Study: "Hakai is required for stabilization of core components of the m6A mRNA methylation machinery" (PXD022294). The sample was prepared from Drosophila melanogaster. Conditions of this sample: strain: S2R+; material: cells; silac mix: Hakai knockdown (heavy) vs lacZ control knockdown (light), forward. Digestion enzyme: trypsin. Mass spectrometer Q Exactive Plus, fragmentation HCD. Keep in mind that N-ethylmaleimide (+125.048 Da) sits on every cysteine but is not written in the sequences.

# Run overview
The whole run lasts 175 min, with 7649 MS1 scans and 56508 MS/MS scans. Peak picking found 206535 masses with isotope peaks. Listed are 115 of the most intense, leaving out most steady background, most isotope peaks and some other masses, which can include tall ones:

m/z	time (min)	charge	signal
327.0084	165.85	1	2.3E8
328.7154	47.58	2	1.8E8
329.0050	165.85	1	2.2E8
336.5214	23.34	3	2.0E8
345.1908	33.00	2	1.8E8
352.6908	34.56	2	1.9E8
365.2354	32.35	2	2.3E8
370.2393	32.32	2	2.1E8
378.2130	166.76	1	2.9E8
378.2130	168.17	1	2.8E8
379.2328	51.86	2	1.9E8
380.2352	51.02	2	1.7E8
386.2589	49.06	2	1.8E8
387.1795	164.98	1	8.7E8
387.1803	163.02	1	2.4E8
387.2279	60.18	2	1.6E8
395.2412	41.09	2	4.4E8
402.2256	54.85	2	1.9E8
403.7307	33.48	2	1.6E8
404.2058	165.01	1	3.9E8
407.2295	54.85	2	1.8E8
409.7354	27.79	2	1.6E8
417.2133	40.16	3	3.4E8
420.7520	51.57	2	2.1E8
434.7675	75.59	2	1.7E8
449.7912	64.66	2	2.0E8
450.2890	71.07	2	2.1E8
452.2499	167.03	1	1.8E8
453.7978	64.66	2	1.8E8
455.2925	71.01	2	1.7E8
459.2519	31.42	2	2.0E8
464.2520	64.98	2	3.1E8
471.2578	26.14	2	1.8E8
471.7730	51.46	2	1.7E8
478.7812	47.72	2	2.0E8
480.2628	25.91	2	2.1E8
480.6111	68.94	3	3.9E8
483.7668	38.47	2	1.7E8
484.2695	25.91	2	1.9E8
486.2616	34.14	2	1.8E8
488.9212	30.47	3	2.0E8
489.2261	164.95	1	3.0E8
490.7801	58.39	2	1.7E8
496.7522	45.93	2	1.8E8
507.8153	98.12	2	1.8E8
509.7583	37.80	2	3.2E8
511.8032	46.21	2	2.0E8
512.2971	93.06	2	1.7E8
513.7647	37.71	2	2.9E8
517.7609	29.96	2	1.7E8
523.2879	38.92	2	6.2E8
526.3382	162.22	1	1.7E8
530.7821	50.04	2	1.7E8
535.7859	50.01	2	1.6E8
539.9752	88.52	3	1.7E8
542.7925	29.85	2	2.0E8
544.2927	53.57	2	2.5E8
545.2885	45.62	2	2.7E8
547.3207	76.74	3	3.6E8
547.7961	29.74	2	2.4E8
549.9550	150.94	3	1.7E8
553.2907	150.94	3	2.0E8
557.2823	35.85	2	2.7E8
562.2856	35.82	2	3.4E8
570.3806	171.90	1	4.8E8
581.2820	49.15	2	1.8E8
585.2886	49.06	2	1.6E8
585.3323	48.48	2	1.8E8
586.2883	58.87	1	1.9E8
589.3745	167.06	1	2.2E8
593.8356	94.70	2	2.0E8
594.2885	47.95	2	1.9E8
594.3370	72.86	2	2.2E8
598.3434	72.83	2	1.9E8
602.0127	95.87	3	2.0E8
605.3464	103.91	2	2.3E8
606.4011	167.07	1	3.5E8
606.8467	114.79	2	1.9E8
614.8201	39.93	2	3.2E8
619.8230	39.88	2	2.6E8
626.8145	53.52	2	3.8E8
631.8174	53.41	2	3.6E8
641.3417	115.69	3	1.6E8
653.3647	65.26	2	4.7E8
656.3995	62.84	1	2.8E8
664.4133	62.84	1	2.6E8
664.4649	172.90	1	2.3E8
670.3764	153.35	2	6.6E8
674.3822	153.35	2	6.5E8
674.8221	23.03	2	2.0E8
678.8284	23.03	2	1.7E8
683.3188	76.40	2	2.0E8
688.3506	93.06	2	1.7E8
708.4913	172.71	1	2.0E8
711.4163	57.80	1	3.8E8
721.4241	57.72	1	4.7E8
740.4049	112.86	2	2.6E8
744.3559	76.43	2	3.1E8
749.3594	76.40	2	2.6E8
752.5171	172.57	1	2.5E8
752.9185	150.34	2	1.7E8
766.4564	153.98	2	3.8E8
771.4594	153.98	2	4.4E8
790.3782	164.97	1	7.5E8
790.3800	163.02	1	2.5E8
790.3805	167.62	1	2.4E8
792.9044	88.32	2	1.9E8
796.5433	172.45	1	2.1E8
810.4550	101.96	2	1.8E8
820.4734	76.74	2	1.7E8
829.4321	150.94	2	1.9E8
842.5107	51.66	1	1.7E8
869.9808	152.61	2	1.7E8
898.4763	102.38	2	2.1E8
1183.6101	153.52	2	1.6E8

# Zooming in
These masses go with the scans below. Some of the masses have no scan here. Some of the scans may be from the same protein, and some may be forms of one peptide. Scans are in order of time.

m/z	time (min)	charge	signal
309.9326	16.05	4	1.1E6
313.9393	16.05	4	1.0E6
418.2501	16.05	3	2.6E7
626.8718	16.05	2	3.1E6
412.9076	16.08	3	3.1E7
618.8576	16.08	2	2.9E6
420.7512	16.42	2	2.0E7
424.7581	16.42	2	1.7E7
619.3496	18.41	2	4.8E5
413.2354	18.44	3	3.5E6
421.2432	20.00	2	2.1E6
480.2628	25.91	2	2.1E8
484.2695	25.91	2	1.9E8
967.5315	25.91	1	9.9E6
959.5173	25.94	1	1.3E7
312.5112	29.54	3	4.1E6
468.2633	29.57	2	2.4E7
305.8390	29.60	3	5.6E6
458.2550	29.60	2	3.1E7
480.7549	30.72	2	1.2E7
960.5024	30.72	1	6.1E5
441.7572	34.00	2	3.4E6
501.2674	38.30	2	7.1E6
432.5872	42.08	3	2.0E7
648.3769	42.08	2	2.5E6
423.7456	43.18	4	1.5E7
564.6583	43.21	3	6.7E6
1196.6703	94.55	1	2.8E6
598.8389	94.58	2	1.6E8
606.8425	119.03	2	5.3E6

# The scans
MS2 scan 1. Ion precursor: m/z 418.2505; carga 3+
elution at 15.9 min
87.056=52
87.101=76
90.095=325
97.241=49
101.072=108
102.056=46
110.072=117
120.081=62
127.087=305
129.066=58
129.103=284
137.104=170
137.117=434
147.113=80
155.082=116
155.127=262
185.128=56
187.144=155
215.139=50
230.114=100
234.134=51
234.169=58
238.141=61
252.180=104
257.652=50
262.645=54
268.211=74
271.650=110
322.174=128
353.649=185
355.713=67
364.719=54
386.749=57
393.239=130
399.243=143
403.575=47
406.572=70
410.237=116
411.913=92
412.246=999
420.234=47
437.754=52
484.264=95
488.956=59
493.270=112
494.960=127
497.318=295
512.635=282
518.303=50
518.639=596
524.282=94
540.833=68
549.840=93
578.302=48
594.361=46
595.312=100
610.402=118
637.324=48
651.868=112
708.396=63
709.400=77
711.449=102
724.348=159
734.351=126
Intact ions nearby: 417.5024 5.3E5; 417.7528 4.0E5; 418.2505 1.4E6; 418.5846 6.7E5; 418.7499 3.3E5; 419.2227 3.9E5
Labelled peaks:
y1 +K(+8.01) 155.127
y2 +I 268.211
y4 +TQ 497.318
y5 +I 610.402
y6 +T 711.449
y9(2+) +NK(+8.01)H 549.840
y10(3+) +P 399.243
b2 +GP 155.082
b5(2+) +NK(+8.01)H 271.650
b6(2+) +T 322.174
b9(2+) +ITQ 493.270
y1-H2O 137.117
y9-H2O(2+) 540.833
b5-H2O 524.282
b5-H2O(2+) 262.645
b8-H2O(2+) 420.234
b9-H2O(2+) 484.264
a2 127.087
precursor-H2O(3+) 412.246
imm(N) 87.056
imm(Q) 101.072
imm(H) 110.072
Plausible peptides:
1. GPNK(+8.01)HTITQIK(+8.01), 99%

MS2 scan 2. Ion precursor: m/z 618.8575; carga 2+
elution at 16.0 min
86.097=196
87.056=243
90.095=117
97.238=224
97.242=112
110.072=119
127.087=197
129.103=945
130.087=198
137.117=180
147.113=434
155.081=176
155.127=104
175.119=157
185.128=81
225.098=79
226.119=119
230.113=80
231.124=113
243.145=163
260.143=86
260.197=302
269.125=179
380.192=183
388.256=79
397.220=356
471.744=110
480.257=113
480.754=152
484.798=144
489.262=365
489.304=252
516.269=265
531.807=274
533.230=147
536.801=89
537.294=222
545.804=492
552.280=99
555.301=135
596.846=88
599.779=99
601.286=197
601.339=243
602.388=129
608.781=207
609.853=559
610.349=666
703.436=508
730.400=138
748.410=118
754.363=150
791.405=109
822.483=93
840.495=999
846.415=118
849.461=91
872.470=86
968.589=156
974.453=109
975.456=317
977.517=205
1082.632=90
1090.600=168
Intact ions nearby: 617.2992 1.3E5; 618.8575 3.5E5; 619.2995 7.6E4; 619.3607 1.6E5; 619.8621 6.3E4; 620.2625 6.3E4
Labelled peaks:
y1 +K 147.113
y2 +I 260.197
y3 +Q 388.256
y4 +T 489.304
y5 +I 602.388
y6 +T 703.436
y7 +H 840.495
y8 +K 968.589
y8(2+) 484.798
y9 +N 1082.632
b2 +GP 155.081
b3 +N 269.125
b4 +K 397.220
b7 +HTI 748.410
b8 +T 849.461
b9 +Q 977.517
b9(2+) 489.262
b10 +I 1090.600
b10(2+) 545.804
y1-H2O 129.103
y1-NH3 130.087
y7-H2O 822.483
b4-NH3 380.192
b5-H2O 516.269
b7-H2O 730.400
b9-H2O(2+) 480.257
b9-NH3(2+) 480.754
b10-H2O(2+) 536.801
b10-NH3(2+) 537.294
a2 127.087
precursor-H2O(2+) 609.853
precursor-NH3(2+) 610.349
TQ internal 230.113
NK internal 243.145
imm(L/I) 86.097
imm(N) 87.056
imm(H) 110.072
Plausible peptides:
1. GPNKHTITQIK, 99%

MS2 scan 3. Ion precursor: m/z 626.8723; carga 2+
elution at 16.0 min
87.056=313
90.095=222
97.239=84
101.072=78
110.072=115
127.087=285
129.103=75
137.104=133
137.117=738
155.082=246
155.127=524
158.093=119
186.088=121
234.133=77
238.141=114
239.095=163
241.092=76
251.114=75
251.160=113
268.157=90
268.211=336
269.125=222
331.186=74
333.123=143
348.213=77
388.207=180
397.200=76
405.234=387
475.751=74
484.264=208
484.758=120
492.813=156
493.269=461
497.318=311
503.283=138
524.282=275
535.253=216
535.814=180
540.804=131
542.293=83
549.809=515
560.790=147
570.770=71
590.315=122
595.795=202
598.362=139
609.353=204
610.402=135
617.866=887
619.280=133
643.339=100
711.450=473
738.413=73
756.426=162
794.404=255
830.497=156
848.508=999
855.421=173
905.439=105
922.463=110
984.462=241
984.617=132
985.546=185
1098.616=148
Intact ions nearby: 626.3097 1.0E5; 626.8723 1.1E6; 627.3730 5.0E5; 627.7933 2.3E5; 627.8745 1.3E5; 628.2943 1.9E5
The same neutral mass as scan 1, in a different charge state and at about the same time. The peaks in common include scan 1's b2, b9(2+), y1, y2, y4, y5 and y6.
Labelled peaks:
y1 +K(+8.01) 155.127
y2 +I 268.211
y4 +TQ 497.318
y5 +I 610.402
y6 +T 711.450
y7 +H 848.508
y8 +K(+8.01) 984.617
y8(2+) 492.813
y10(2+) +PN 598.362
b2 +GP 155.082
b3 +N 269.125
b4 +K(+8.01) 405.234
b5 +H 542.293
b6 +T 643.339
b7 +I 756.426
b9(2+) +TQ 493.269
b10 +I 1098.616
b10(2+) 549.809
y1-H2O 137.117
y7-H2O 830.497
b3-H2O 251.114
b4-NH3 388.207
b5-H2O 524.282
b7-H2O 738.413
b9-H2O(2+) 484.264
b9-NH3(2+) 484.758
b10-H2O(2+) 540.804
a2 127.087
precursor-H2O(2+) 617.866
NK(+8.01) internal 251.160
PNK(+8.01) internal 348.213
imm(N) 87.056
imm(Q) 101.072
imm(H) 110.072
Plausible peptides:
1. GPNK(+8.01)HTITQIK(+8.01), 99%

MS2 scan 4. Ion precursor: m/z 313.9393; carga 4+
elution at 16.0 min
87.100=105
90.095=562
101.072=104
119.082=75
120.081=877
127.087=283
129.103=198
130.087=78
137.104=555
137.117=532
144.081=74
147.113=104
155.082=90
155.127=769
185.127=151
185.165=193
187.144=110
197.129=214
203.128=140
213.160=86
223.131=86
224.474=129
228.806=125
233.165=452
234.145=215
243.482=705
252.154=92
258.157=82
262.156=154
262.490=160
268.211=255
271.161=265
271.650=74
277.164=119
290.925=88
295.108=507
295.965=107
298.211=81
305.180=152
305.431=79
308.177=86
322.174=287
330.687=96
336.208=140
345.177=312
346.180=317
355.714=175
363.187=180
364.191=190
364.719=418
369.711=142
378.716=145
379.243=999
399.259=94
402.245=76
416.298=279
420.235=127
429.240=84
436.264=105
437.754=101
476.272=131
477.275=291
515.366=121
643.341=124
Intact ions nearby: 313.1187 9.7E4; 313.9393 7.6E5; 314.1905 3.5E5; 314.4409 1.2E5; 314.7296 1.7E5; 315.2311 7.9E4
The same neutral mass as scan 1, in a different charge state and at about the same time. Recurring here: that scan's b2, b5(2+), b6(2+), y1 and y2.
Labelled peaks:
y1 +K(+8.01) 155.127
y2 +I 268.211
b2 +GP 155.082
b5(2+) +NK(+8.01)H 271.650
b6 +T 643.341
b6(2+) 322.174
b7(2+) +I 378.716
b8(2+) +T 429.240
y1-H2O 137.117
y3-NH3 379.243
b7-H2O(2+) 369.711
b8-H2O(2+) 420.235
a2 127.087
imm(Q) 101.072
Plausible peptides:
1. GPNK(+8.01)HTITQIK(+8.01), 99%

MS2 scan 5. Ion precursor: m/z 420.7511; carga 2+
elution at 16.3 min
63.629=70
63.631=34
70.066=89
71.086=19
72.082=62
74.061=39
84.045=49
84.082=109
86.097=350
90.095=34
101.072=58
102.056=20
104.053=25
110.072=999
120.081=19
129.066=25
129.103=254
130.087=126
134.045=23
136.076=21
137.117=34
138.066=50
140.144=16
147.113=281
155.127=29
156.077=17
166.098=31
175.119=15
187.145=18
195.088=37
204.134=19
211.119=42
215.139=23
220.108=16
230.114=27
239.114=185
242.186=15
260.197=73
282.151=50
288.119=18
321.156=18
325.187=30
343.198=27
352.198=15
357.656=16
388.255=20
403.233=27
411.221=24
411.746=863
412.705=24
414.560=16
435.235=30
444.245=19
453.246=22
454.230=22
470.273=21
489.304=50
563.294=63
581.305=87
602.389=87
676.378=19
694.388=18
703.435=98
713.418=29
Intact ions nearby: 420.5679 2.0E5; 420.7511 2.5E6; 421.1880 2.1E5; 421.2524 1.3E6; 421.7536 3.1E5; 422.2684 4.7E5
Relative to scan 2, this peptide measures about 396.21 Da lighter. Recurring here: that scan's y1, y2, y3, y4, y5 and y6. Shifted by that mass: scan 2's b7 to 352.198 (b3 here), b8 to 453.246 (b4 here), b9 to 581.305 (b5 here), b10 to 694.388 (b6 here).
Labelled peaks:
y1 +K 147.113
y2 +I 260.197
y3 +Q 388.255
y4 +T 489.304
y5 +I 602.389
y6 +T 703.435
b2 +HT 239.114
b3 +I 352.198
b4 +T 453.246
b5 +Q 581.305
b6 +I 694.388
y1-H2O 129.103
y1-NH3 130.087
y2-H2O 242.186
b4-H2O 435.235
b5-H2O 563.294
b5-H2O(2+) 282.151
b6-H2O 676.378
a2 211.119
precursor-H2O(2+) 411.746
TI-CO internal 187.145
TI internal 215.139
TQ internal 230.114
ITQ-H2O internal 325.187
ITQ internal 343.198
TITQ internal 444.245
imm(T) 74.061
imm(Q-NH3) 84.045
imm(K-NH3) 84.082
imm(L/I) 86.097
imm(Q) 101.072
imm(H) 110.072
Plausible peptides:
1. HTITQIK, 99%

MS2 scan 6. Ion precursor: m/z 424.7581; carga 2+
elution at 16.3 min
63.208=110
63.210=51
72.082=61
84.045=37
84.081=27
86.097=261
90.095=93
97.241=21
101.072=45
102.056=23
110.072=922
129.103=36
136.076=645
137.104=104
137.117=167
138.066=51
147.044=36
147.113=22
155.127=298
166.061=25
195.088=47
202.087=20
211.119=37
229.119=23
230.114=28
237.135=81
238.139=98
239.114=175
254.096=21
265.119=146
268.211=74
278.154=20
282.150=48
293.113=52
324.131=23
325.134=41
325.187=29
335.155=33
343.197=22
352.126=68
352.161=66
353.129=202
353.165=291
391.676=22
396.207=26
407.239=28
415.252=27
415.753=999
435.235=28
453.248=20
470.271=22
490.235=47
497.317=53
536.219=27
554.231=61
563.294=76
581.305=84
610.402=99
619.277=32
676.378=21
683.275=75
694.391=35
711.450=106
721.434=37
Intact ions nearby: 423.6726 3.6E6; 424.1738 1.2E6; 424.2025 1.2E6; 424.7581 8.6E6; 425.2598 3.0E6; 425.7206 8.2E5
Against scan 5, the neutral mass is about 8.01 Da heavier. Recurring here: scan 5's b2, b4, b5 and b6. Shifted by that mass: scan 5's y1 to 155.127, y2 to 268.211, y4 to 497.317, y5 to 610.402, y6 to 711.450.
Labelled peaks:
y1 +K(+8.01) 155.127
y2 +I 268.211
y4 +TQ 497.317
y5 +I 610.402
y6 +T 711.450
b2 +HT 239.114
b4 +IT 453.248
b5 +Q 581.305
b6 +I 694.391
y1-H2O 137.117
b4-H2O 435.235
b5-H2O 563.294
b5-H2O(2+) 282.150
b6-H2O 676.378
a2 211.119
precursor-H2O(2+) 415.753
TQ internal 230.114
ITQ-H2O internal 325.187
ITQ internal 343.197
imm(Q-NH3) 84.045
imm(L/I) 86.097
imm(Q) 101.072
imm(H) 110.072
Plausible peptides:
1. HTITQIK(+8.01), 99%

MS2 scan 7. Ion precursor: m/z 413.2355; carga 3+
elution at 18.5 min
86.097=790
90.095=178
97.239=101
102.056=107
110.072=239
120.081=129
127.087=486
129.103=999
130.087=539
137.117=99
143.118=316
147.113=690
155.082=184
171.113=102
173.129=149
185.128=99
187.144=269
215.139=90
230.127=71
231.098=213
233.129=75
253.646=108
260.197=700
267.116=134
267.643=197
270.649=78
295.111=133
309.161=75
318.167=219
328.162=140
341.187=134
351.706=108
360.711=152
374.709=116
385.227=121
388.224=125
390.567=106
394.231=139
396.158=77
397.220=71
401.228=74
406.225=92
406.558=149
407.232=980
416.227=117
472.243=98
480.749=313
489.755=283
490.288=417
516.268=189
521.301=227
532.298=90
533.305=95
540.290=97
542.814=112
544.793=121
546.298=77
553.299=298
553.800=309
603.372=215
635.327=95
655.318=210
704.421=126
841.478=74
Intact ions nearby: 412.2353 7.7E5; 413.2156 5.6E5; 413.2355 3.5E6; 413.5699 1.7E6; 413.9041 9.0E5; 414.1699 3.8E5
Relative to scan 2, this peptide measures about 0.98 Da heavier. Recurring here: that scan's b2, b4, y1 and y2. Moved by the same mass, divided by the ion's charge: scan 2's b9(2+) to 489.755, b10(2+) to 546.298, y4 to 490.288, y5 to 603.372, y6 to 704.421.
Labelled peaks:
y1 +K 147.113
y2 +I 260.197
y4 +TQ(+0.98) 490.288
y5 +I 603.372
y6 +T 704.421
y7 +H 841.478
y10(3+) +PNK 394.231
b2 +GP 155.082
b4 +NK 397.220
b5(2+) +H 267.643
b6 +T 635.327
b6(2+) 318.167
b7(2+) +I 374.709
b9(2+) +TQ(+0.98) 489.755
b10(2+) +I 546.298
y1-H2O 129.103
y1-NH3 130.087
y9-H2O(2+) 533.305
b5-H2O 516.268
b6-H2O(2+) 309.161
b8-H2O(2+) 416.227
b9-H2O(2+) 480.749
a2 127.087
precursor-H2O(3+) 407.232
TI-CO internal 187.144
TI internal 215.139
TQ(+0.98) internal 231.098
imm(L/I) 86.097
imm(H) 110.072
Plausible peptides:
1. GPNKHTITQ(+0.98)IK, 98%

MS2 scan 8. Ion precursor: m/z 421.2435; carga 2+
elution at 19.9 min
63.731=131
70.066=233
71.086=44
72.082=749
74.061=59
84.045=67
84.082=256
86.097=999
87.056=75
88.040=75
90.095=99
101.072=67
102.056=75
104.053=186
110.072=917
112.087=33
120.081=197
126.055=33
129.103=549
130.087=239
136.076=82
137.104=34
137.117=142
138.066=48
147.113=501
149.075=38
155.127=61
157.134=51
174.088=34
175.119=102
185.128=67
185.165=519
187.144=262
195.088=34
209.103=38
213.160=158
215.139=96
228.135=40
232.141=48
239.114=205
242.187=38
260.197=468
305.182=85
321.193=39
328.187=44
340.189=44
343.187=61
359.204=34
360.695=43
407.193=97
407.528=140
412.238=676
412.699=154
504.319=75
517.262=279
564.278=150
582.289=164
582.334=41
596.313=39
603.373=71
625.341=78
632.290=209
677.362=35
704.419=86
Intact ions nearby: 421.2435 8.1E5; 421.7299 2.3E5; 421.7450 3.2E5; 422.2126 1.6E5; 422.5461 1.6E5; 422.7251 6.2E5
Relative to scan 5, this peptide measures about 0.98 Da heavier. Shared peaks include that scan's b2, y1 and y2. Shifted by that mass: scan 5's b5 to 582.289, y5 to 603.373, y6 to 704.419.
Labelled peaks:
y1 +K 147.113
y2 +I 260.197
y5 +ITQ(+0.98) 603.373
y6 +T 704.419
b2 +HT 239.114
b5 +ITQ(+0.98) 582.289
y1-H2O 129.103
y1-NH3 130.087
y2-H2O 242.187
b5-H2O 564.278
b6-H2O 677.362
precursor-H2O(2+) 412.238
TI-CO internal 187.144
TI internal 215.139
imm(T) 74.061
imm(K-NH3) 84.082
imm(L/I) 86.097
imm(H) 110.072
Plausible peptides:
1. HTITQ(+0.98)IK, 95%

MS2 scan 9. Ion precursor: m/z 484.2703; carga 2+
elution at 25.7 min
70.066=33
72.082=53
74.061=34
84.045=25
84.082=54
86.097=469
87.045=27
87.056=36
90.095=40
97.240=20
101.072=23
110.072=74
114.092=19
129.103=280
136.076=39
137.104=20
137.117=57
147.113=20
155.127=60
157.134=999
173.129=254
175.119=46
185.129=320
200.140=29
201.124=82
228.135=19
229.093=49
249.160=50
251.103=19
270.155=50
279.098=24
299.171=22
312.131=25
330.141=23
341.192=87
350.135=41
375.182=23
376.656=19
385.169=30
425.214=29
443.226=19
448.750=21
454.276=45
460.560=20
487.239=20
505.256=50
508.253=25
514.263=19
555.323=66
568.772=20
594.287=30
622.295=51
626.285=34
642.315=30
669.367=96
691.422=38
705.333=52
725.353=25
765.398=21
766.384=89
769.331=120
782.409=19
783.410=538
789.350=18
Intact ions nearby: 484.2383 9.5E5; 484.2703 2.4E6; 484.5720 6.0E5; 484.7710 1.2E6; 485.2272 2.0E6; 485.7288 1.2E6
Labelled peaks:
y1 +K(+8.01) 155.127
y2 +D 270.155
y3 +A 341.192
y4 +I 454.276
y5 +T 555.323
y6 +N 669.367
y7 +N 783.410
y8(2+) +I 448.750
b2 +AI 185.129
b3 +N 299.171
b5 +NT 514.263
y1-H2O 137.117
y7-H2O 765.398
y7-NH3 766.384
a2 157.134
IN-CO internal 200.140
IN internal 228.135
NN internal 229.093
NNT-H2O internal 312.131
NNT internal 330.141
INNT internal 443.226
imm(T) 74.061
imm(L/I) 86.097
imm(N) 87.056
Plausible peptides:
1. AINNTIADK(+8.01), 99%

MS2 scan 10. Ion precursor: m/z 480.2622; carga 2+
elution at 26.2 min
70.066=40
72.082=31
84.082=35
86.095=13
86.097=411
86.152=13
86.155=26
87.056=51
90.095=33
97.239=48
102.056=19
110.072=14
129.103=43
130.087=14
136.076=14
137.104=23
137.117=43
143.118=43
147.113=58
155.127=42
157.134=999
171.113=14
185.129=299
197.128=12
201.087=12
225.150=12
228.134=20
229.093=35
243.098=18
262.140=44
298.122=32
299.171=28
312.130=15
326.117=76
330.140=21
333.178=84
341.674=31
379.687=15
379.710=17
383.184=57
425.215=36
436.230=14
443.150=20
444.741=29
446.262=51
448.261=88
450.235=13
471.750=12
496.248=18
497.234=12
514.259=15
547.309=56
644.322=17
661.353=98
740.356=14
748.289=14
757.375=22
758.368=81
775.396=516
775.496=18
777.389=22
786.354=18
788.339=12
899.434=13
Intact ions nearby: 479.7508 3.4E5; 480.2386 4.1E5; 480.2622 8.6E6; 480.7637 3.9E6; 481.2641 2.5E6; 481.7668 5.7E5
Against scan 9, the neutral mass is about 8.02 Da lighter. Shared peaks include scan 9's b2, b3 and b5. Moved by the same mass: that scan's y1 to 147.113, y2 to 262.140, y3 to 333.178, y4 to 446.262, y5 to 547.309.
Labelled peaks:
y1 +K 147.113
y2 +D 262.140
y3 +A 333.178
y4 +I 446.262
y5 +T 547.309
y6 +N 661.353
y7 +N 775.396
y8(2+) +I 444.741
b2 +AI 185.129
b3 +N 299.171
b5 +NT 514.259
y1-H2O 129.103
y1-NH3 130.087
y6-NH3 644.322
y7-NH3 758.368
y7-NH3(2+) 379.687
y8-NH3(2+) 436.230
b5-H2O 496.248
b5-NH3 497.234
a2 157.134
precursor-NH3(2+) 471.750
IN internal 228.134
NN internal 229.093
NNT-H2O internal 312.130
NNT internal 330.140
imm(K-NH3) 84.082
imm(L/I) 86.097
imm(N) 87.056
Plausible peptides:
1. AINNTIADK, 99%

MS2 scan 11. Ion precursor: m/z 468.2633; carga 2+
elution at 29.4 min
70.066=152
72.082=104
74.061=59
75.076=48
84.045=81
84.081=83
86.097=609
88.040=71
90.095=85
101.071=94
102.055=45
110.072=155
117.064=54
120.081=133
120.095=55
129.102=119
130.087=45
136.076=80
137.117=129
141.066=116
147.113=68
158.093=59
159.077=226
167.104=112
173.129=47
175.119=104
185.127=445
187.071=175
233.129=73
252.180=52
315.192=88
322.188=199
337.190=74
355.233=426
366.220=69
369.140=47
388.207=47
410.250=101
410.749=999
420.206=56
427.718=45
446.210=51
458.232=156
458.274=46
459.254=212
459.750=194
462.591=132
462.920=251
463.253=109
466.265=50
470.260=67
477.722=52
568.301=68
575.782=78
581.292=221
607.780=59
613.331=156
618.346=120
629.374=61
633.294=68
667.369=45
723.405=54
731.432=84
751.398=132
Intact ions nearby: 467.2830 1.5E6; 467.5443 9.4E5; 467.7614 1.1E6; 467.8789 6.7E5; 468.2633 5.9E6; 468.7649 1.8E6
Labelled peaks:
y1 +R(+10.01) 185.127
y3 +GL 355.233
y4 +D 470.260
y7(2+) +AIR(+10.01) 410.749
b2 +DA 187.071
b4 +IR(+10.01) 466.265
b5 +D 581.292
b7 +GL 751.398
a1 88.040
a2 159.077
a7 723.405
precursor-H2O(2+) 459.254
precursor-NH3(2+) 459.750
imm(L/I) 86.097
Plausible peptides:
1. DAIR(+10.01)DGLR(+10.01), 98%

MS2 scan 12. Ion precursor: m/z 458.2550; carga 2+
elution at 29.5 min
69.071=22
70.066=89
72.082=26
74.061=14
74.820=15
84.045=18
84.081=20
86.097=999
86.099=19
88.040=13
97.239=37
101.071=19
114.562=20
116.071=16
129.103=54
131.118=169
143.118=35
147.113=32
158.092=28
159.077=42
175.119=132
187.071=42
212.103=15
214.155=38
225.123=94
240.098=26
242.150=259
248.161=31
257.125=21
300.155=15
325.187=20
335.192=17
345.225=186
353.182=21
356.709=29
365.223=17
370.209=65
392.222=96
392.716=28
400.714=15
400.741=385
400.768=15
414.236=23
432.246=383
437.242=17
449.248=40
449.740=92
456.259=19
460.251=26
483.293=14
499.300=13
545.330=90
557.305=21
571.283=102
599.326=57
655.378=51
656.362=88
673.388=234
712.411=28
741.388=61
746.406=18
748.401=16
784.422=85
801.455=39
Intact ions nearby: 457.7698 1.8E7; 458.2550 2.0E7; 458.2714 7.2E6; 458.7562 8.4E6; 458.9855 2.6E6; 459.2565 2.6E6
Labelled peaks:
y1 +R 175.119
y3 +GL 345.225
y4 +D 460.251
y6(2+) +IR 365.223
y7(2+) +A 400.741
b2 +DA 187.071
b3 +I 300.155
b4 +R 456.259
b5 +D 571.283
b7 +GL 741.388
y1-NH3 158.092
y5-NH3 599.326
y6-NH3 712.411
y6-NH3(2+) 356.709
a1 88.040
a2 159.077
precursor-H2O(2+) 449.248
precursor-NH3(2+) 449.740
imm(L/I) 86.097
Plausible peptides:
1. DAIRDGLR, 98%

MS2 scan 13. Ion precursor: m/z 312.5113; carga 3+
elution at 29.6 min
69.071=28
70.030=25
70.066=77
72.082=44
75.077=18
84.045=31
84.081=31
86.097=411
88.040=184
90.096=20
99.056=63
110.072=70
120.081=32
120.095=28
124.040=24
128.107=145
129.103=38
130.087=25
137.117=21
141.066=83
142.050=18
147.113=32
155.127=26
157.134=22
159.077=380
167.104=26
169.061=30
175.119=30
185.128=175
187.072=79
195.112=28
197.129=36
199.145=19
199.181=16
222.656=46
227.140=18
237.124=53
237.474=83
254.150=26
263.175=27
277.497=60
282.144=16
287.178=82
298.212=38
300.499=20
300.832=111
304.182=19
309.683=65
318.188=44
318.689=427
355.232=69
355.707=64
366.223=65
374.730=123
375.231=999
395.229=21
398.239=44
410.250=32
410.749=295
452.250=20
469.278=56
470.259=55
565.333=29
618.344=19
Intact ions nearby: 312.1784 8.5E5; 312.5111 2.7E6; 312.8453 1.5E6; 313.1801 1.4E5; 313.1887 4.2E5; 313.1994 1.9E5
Same neutral mass as scan 11, at another charge and at about the same time. Recurring here: scan 11's b2, y1, y3, y4 and y7(2+).
Labelled peaks:
y1 +R(+10.01) 185.128
y2 +L 298.212
y3 +G 355.232
y4 +D 470.259
y5(2+) +R(+10.01) 318.689
y6(2+) +I 375.231
y7(2+) +A 410.749
b2 +DA 187.072
y4-H2O 452.250
y5-H2O(2+) 309.683
y6-H2O(2+) 366.223
b2-H2O 169.061
b3-H2O 282.144
a1 88.040
a2 159.077
IR(+10.01)D internal 395.229
imm(L/I) 86.097
Plausible peptides:
1. DAIR(+10.01)DGLR(+10.01), 99%

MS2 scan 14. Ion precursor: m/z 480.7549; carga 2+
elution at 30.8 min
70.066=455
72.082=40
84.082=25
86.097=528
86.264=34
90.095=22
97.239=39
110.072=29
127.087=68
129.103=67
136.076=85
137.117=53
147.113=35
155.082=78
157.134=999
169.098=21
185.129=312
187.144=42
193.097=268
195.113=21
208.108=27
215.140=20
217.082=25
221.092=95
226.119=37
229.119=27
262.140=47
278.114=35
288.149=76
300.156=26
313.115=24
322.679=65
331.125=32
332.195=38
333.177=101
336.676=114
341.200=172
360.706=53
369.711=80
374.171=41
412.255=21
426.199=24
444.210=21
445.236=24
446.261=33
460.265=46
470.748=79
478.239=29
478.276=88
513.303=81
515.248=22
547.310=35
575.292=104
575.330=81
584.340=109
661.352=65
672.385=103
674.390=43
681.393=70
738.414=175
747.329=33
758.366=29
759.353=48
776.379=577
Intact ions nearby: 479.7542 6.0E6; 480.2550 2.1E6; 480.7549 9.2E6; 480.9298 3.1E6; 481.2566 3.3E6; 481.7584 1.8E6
Compared with scan 10, this peptide measures about 0.99 Da heavier. Recurring here: that scan's b2, y1, y2, y3, y4, y5 and y6. Moved by the same mass, divided by the ion's charge: that scan's b3 to 300.156, b5 to 515.248, y7 to 776.379, y8(2+) to 445.236.
Labelled peaks:
y1 +K 147.113
y2 +D 262.140
y3 +A 333.177
y4 +I 446.261
y5 +T 547.310
y6 +N 661.352
y7 +N(+0.98) 776.379
y8(2+) +I 445.236
b2 +AI 185.129
b3 +N(+0.98) 300.156
b5 +NT 515.248
y1-H2O 129.103
y7-H2O 758.366
y7-NH3 759.353
a2 157.134
TI-CO internal 187.144
TI internal 215.140
IN(+0.98) internal 229.119
N(+0.98)NT-H2O internal 313.115
N(+0.98)NT internal 331.125
IN(+0.98)NT internal 444.210
imm(K-NH3) 84.082
imm(L/I) 86.097
Plausible peptides:
1. AIN(+0.98)NTIADK, 99%

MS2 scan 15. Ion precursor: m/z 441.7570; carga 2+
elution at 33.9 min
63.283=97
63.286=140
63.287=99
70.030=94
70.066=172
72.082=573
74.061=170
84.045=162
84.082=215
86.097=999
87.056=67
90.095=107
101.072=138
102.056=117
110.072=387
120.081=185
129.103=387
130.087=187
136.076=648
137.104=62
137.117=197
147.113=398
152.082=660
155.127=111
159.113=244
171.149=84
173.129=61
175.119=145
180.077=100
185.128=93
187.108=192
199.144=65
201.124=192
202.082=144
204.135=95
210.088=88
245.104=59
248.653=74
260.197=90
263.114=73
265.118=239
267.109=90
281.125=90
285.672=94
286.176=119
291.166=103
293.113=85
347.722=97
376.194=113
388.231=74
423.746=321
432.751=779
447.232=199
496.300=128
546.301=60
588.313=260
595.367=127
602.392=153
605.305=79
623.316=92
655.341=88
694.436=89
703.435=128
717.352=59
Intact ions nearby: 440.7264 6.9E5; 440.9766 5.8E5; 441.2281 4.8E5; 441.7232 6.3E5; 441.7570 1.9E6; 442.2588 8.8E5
Compared with scan 5, the neutral mass is about 42.01 Da heavier. Shared peaks include scan 5's y1, y2, y5 and y6. Moved by the same mass: scan 5's b2 to 281.125, b5 to 623.316.
Labelled peaks:
y1 +K 147.113
y2 +I 260.197
y5 +ITQ 602.392
y6 +T 703.435
b1 +(+42.01)-H 180.077
b2 +T 281.125
b5 +ITQ 623.316
y1-H2O 129.103
y1-NH3 130.087
b2-H2O 263.114
b3-H2O 376.194
b5-H2O 605.305
a1 152.082
precursor-H2O(2+) 432.751
imm(T) 74.061
imm(Q-NH3) 84.045
imm(K-NH3) 84.082
imm(L/I) 86.097
imm(Q) 101.072
imm(H) 110.072
Plausible peptides:
1. (+42.01)-HTITQIK, 85%

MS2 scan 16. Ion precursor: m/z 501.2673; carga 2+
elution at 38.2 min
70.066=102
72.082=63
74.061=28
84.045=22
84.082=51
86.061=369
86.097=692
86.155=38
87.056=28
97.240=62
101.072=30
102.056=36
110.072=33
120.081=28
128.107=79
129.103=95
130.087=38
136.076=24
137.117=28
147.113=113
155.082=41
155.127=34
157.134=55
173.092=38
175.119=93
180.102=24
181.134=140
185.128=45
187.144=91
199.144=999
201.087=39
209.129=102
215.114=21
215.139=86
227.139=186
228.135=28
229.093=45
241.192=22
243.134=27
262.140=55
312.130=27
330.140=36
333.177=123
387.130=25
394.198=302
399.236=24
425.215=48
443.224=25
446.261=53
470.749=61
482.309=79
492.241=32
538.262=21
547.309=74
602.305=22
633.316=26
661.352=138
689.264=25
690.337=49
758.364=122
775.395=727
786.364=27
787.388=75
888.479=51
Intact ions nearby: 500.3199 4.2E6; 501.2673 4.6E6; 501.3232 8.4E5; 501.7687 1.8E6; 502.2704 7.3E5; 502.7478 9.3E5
Compared with scan 10, this peptide measures about 42.01 Da heavier. Recurring here: scan 10's y1, y2, y3, y4, y5, y6 and y7. Shifted by that mass: that scan's b2 to 227.139.
Labelled peaks:
y1 +K 147.113
y2 +D 262.140
y3 +A 333.177
y4 +I 446.261
y5 +T 547.309
y6 +N 661.352
y7 +N 775.395
y8 +I 888.479
b2 +(+42.01)-AI 227.139
y1-H2O 129.103
y1-NH3 130.087
y7-NH3 758.364
b2-H2O 209.129
b5-H2O 538.262
a1 86.061
a2 199.144
IA-CO internal 157.134
IA internal 185.128
TI-CO internal 187.144
TI internal 215.139
IN internal 228.135
NN internal 229.093
NNT-H2O internal 312.130
NNT internal 330.140
INNT internal 443.224
imm(T) 74.061
imm(K-NH3) 84.082
imm(L/I) 86.097
imm(N) 87.056
Plausible peptides:
1. (+42.01)-AINNTIADK, 80%

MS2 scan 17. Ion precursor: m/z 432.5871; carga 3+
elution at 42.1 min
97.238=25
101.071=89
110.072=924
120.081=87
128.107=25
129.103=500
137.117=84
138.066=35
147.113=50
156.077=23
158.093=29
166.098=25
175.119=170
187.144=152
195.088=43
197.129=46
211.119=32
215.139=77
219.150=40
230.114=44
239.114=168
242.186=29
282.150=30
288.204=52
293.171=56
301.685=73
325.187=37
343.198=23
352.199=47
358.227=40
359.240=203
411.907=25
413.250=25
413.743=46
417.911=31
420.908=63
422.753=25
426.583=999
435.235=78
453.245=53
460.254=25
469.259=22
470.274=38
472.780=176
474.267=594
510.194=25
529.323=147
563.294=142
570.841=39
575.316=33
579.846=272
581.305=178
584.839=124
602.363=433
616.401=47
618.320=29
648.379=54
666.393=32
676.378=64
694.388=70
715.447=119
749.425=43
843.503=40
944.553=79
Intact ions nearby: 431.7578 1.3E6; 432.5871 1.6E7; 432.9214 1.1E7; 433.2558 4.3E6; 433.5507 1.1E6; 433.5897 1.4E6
Compared with scan 5, this peptide measures about 455.25 Da heavier. Shared peaks include scan 5's b2, b3, b4, b5 and b6. Shifted by that mass: that scan's y1 to 602.363 (y5 here), y2 to 715.447 (y6 here), y3 to 843.503 (y7 here), y4 to 944.553 (y8 here).
Labelled peaks:
y1 +R 175.119
y2 +I 288.204
y3 +A 359.240
y4 +D 474.267
y5 +K 602.363
y5(2+) 301.685
y6 +I 715.447
y6(2+) 358.227
y7 +Q 843.503
y8 +T 944.553
y8(2+) 472.780
y9(2+) +I 529.323
y10(2+) +T 579.846
b2 +HT 239.114
b3 +I 352.199
b4 +T 453.245
b5 +Q 581.305
b6 +I 694.388
b8(2+) +KD 469.259
y1-NH3 158.093
y5-NH3(2+) 293.171
y7-H2O(2+) 413.250
y7-NH3(2+) 413.743
y10-H2O(2+) 570.841
b4-H2O 435.235
b5-H2O 563.294
b5-H2O(2+) 282.150
b6-H2O 676.378
b8-H2O(2+) 460.254
a2 211.119
a6 666.393
precursor-H2O(3+) 426.583
precursor(2+) 648.379
TI-CO internal 187.144
TI-H2O internal 197.129
TI internal 215.139
TQ internal 230.114
IK internal 242.186
ITQ-H2O internal 325.187
ITQ internal 343.198
imm(Q) 101.071
imm(H) 110.072
Plausible peptides:
1. HTITQIKDAIR, 99%

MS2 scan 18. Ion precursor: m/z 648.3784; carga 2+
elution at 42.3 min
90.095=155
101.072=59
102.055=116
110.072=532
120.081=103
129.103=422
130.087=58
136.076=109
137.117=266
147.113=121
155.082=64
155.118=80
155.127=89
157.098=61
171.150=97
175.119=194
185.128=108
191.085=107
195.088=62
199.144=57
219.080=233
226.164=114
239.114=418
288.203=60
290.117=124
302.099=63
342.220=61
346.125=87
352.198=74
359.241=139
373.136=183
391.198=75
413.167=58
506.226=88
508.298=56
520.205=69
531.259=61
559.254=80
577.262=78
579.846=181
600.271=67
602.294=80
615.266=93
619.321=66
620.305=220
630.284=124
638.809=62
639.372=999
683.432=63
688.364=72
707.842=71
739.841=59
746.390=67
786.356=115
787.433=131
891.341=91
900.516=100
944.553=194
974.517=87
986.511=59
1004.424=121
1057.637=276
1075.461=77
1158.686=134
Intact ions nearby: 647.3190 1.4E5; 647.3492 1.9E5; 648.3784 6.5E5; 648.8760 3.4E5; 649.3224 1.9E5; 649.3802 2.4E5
The same neutral mass as scan 17, at another charge and at about the same time. Shared peaks include scan 17's b2, b3, y1, y2, y3, y8 and y10(2+).
Labelled peaks:
y1 +R 175.119
y2 +I 288.203
y3 +A 359.241
y8 944.553
y9 +I 1057.637
y10 +T 1158.686
y10(2+) 579.846
b2 +HT 239.114
b3 +I 352.198
precursor-H2O(2+) 639.372
imm(Q) 101.072
imm(H) 110.072
Plausible peptides:
1. HTITQIKDAIR, 99%

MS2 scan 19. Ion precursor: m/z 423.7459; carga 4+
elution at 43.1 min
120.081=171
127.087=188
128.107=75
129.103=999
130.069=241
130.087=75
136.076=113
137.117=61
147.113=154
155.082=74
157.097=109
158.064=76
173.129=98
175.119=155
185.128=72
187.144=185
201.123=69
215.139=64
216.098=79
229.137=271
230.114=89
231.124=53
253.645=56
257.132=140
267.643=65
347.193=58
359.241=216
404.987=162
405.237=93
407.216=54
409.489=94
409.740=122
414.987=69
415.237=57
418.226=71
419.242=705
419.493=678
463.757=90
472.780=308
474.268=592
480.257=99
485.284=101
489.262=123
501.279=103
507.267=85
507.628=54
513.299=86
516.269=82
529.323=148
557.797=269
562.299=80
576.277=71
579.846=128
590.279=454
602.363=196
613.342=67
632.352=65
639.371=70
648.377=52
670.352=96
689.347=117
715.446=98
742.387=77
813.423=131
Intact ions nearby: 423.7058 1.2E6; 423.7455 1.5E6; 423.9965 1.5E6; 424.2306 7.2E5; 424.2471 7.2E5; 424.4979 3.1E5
Compared with scan 18, the neutral mass is about 396.21 Da heavier. Shared peaks include that scan's y1, y3 and y10(2+).
Labelled peaks:
y1 +R 175.119
y3 +AI 359.241
y4 +D 474.268
y5 +K 602.363
y6 +I 715.446
y8(2+) +TQ 472.780
y9(2+) +I 529.323
y10(2+) +T 579.846
y11(2+) +H 648.377
y13(3+) +NK 513.299
y14(4+) +P 409.489
b2 +GP 155.082
b5(2+) +NKH 267.643
b9(2+) 489.262
y11-H2O(2+) 639.371
b5-H2O 516.269
b9-H2O(2+) 480.257
a2 127.087
precursor-H2O(4+) 419.242
precursor-NH3(4+) 419.493
AI internal 185.128
TI-CO internal 187.144
TI internal 215.139
TQ internal 230.114
y14(4+)+i 409.740
Plausible peptides:
1. GPNKHTITQIKDAIR, 99%

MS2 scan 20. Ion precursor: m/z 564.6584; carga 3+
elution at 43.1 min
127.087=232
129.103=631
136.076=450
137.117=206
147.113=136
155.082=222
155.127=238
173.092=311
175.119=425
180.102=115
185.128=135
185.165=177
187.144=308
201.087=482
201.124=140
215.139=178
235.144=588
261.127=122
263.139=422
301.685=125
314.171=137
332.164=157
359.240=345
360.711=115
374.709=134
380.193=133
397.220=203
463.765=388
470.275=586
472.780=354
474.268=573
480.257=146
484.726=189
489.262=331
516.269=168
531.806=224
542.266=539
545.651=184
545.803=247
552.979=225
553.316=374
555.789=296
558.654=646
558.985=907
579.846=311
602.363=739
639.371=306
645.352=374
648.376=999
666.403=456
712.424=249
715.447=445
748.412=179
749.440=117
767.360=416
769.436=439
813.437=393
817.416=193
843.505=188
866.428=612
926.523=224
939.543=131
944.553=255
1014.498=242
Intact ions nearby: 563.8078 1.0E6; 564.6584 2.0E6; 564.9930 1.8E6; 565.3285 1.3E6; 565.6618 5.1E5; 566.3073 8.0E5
The same neutral mass as scan 19, at another charge and at about the same time. Shared peaks include that scan's y1, y3, y4, y5, y6, y8(2+), y10(2+) and y11(2+).
Labelled peaks:
y1 +R 175.119
y3 +AI 359.240
y4 +D 474.268
y5 +K 602.363
y5(2+) 301.685
y6 +I 715.447
y7 +Q 843.505
y8 +T 944.553
y8(2+) 472.780
y10(2+) +TI 579.846
y11(2+) +H 648.376
y12(2+) +K 712.424
y14(3+) +PN 545.651
b2 +GP 155.082
b4 +NK 397.220
b7 +HTI 748.412
b7(2+) 374.709
b9(2+) +TQ 489.262
b10(2+) +I 545.803
y11-H2O(2+) 639.371
b4-NH3 380.193
b5-H2O 516.269
b9-H2O(2+) 480.257
a2 127.087
precursor-H2O(3+) 558.654
precursor-NH3(3+) 558.985
AI internal 185.128
TI-CO internal 187.144
TI internal 215.139
Plausible peptides:
1. GPNKHTITQIKDAIR, 99%

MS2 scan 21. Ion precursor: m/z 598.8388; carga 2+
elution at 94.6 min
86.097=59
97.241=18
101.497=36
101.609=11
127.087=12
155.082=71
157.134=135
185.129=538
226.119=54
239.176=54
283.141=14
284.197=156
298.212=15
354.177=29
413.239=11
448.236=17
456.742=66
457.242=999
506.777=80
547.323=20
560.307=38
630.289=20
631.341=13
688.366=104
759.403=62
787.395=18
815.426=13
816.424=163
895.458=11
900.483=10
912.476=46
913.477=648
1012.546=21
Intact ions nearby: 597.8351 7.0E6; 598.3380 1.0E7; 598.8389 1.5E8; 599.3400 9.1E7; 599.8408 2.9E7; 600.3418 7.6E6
Labelled peaks:
y3 +EVR(+10.01) 413.239
y4 +F 560.307
y5 +A 631.341
y6 +G 688.366
y7 +A 759.403
y8 +G 816.424
y9(2+) +P 457.242
y10(2+) +V 506.777
b2 +AL 185.129
b3 +V 284.197
b10 913.477
b11 +V 1012.546
y9-H2O(2+) 448.236
a2 157.134
PG-CO internal 127.087
PG internal 155.082
PGA internal 226.119
PGAG internal 283.141
PGAGA internal 354.177
imm(L/I) 86.097
Plausible peptides:
1. ALVPGAGAFEVR(+10.01), 99%

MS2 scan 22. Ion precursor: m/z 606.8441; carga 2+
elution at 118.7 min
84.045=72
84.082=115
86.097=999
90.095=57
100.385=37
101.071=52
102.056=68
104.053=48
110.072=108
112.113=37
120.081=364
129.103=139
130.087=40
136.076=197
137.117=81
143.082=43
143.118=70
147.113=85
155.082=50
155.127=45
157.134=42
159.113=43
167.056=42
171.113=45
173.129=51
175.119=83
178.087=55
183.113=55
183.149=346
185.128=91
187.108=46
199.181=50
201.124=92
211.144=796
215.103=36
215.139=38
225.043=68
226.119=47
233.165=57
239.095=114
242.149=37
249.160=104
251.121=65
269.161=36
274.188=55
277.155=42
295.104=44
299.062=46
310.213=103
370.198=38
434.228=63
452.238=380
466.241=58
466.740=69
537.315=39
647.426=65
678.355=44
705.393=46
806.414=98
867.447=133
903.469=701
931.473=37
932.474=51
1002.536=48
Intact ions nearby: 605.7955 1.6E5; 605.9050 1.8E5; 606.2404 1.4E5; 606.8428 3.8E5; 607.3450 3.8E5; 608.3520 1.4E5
Labelled peaks:
y1 +R 175.119
y2 +V 274.188
y6 678.355
y8 +GA 806.414
y9 +P 903.469
y9(2+) 452.238
y10 +V 1002.536
b2 +(+26.02)-AL 211.144
b3 +V 310.213
a2 183.149
PG internal 155.082
PGA internal 226.119
imm(E-H2O) 84.045
imm(L/I) 86.097
imm(E) 102.056
imm(F) 120.081
Plausible peptides:
1. (+26.02)-ALVPGAGAFEVR, 80%

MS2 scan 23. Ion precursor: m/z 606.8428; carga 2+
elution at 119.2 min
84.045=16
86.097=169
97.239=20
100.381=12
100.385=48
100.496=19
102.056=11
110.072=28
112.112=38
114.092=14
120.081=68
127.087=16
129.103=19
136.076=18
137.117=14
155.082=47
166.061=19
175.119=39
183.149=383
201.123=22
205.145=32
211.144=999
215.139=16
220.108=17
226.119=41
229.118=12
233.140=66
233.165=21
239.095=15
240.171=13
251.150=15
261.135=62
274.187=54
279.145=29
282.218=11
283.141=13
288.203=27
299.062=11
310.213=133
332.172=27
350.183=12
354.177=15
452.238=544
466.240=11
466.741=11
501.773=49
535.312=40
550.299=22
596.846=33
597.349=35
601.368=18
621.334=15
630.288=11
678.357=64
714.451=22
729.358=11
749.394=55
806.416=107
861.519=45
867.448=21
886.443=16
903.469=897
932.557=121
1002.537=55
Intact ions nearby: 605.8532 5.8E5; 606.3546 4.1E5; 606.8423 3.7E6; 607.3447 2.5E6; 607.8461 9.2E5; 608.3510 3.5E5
Labelled peaks:
y1 +R 175.119
y2 +V 274.187
y4 +FE 550.299
y5 +A 621.334
y6 +G 678.357
y7 +A 749.394
y8 +G 806.416
y9 +P 903.469
y9(2+) 452.238
y10 +V 1002.537
y10(2+) 501.773
b2 +(+26.02)-AL 211.144
b3 +V 310.213
y9-NH3 886.443
a2 183.149
a3 282.218
PG-CO internal 127.087
PG internal 155.082
EV-CO internal 201.123
PGA internal 226.119
EV internal 229.118
PGAG internal 283.141
PGAGA internal 354.177
imm(E-H2O) 84.045
imm(L/I) 86.097
imm(E) 102.056
imm(F) 120.081
Plausible peptides:
1. (+26.02)-ALVPGAGAFEVR, 85%

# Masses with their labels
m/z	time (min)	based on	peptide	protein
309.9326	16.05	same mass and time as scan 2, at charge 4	GPNKHTITQIK	CCT6
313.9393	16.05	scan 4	GPNK(+8.01)HTITQIK(+8.01)	CCT6
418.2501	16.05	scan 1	GPNK(+8.01)HTITQIK(+8.01)	CCT6
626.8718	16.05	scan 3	GPNK(+8.01)HTITQIK(+8.01)	CCT6
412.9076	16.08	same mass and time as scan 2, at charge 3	GPNKHTITQIK	CCT6
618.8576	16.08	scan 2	GPNKHTITQIK	CCT6
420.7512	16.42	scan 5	HTITQIK	CCT6
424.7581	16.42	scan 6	HTITQIK(+8.01)	CCT6
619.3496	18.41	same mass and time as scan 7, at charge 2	GPNKHTITQ(+0.98)IK	CCT6
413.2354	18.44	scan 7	GPNKHTITQ(+0.98)IK	CCT6
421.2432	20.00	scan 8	HTITQ(+0.98)IK	CCT6
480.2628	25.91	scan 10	AINNTIADK	CCT6
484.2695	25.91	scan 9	AINNTIADK(+8.01)	CCT6
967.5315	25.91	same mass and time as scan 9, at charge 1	AINNTIADK(+8.01)	CCT6
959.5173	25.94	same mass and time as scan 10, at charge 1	AINNTIADK	CCT6
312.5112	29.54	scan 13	DAIR(+10.01)DGLR(+10.01)	CCT6
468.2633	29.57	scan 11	DAIR(+10.01)DGLR(+10.01)	CCT6
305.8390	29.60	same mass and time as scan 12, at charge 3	DAIRDGLR	CCT6
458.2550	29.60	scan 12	DAIRDGLR	CCT6
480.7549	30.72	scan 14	AIN(+0.98)NTIADK	CCT6
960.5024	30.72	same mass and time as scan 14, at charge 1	AIN(+0.98)NTIADK	CCT6
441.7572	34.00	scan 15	(+42.01)-HTITQIK	CCT6
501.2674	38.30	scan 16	(+42.01)-AINNTIADK (uncertain)	CCT6, if the peptide is right
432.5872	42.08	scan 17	HTITQIKDAIR	CCT6
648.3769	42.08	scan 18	HTITQIKDAIR	CCT6
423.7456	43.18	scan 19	GPNKHTITQIKDAIR	CCT6
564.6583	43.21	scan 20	GPNKHTITQIKDAIR	CCT6
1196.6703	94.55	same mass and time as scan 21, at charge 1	ALVPGAGAFEVR(+10.01)	CCT6
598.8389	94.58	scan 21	ALVPGAGAFEVR(+10.01)	CCT6
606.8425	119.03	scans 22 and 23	(+26.02)-ALVPGAGAFEVR	CCT6

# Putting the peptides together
- Scans 1, 2, 3, 4, 5, 6, 7, 8, 9, 10, 11, 12, 13, 14, 15, 17, 18, 19, 20, 21 and 23: 7 peptides of Chaperonin containing TCP1 subunit 6 (CCT6, Q9VXQ5). These scans cover residues 380-419 of its 533 residues. Scans 16 and 22 may belong here too.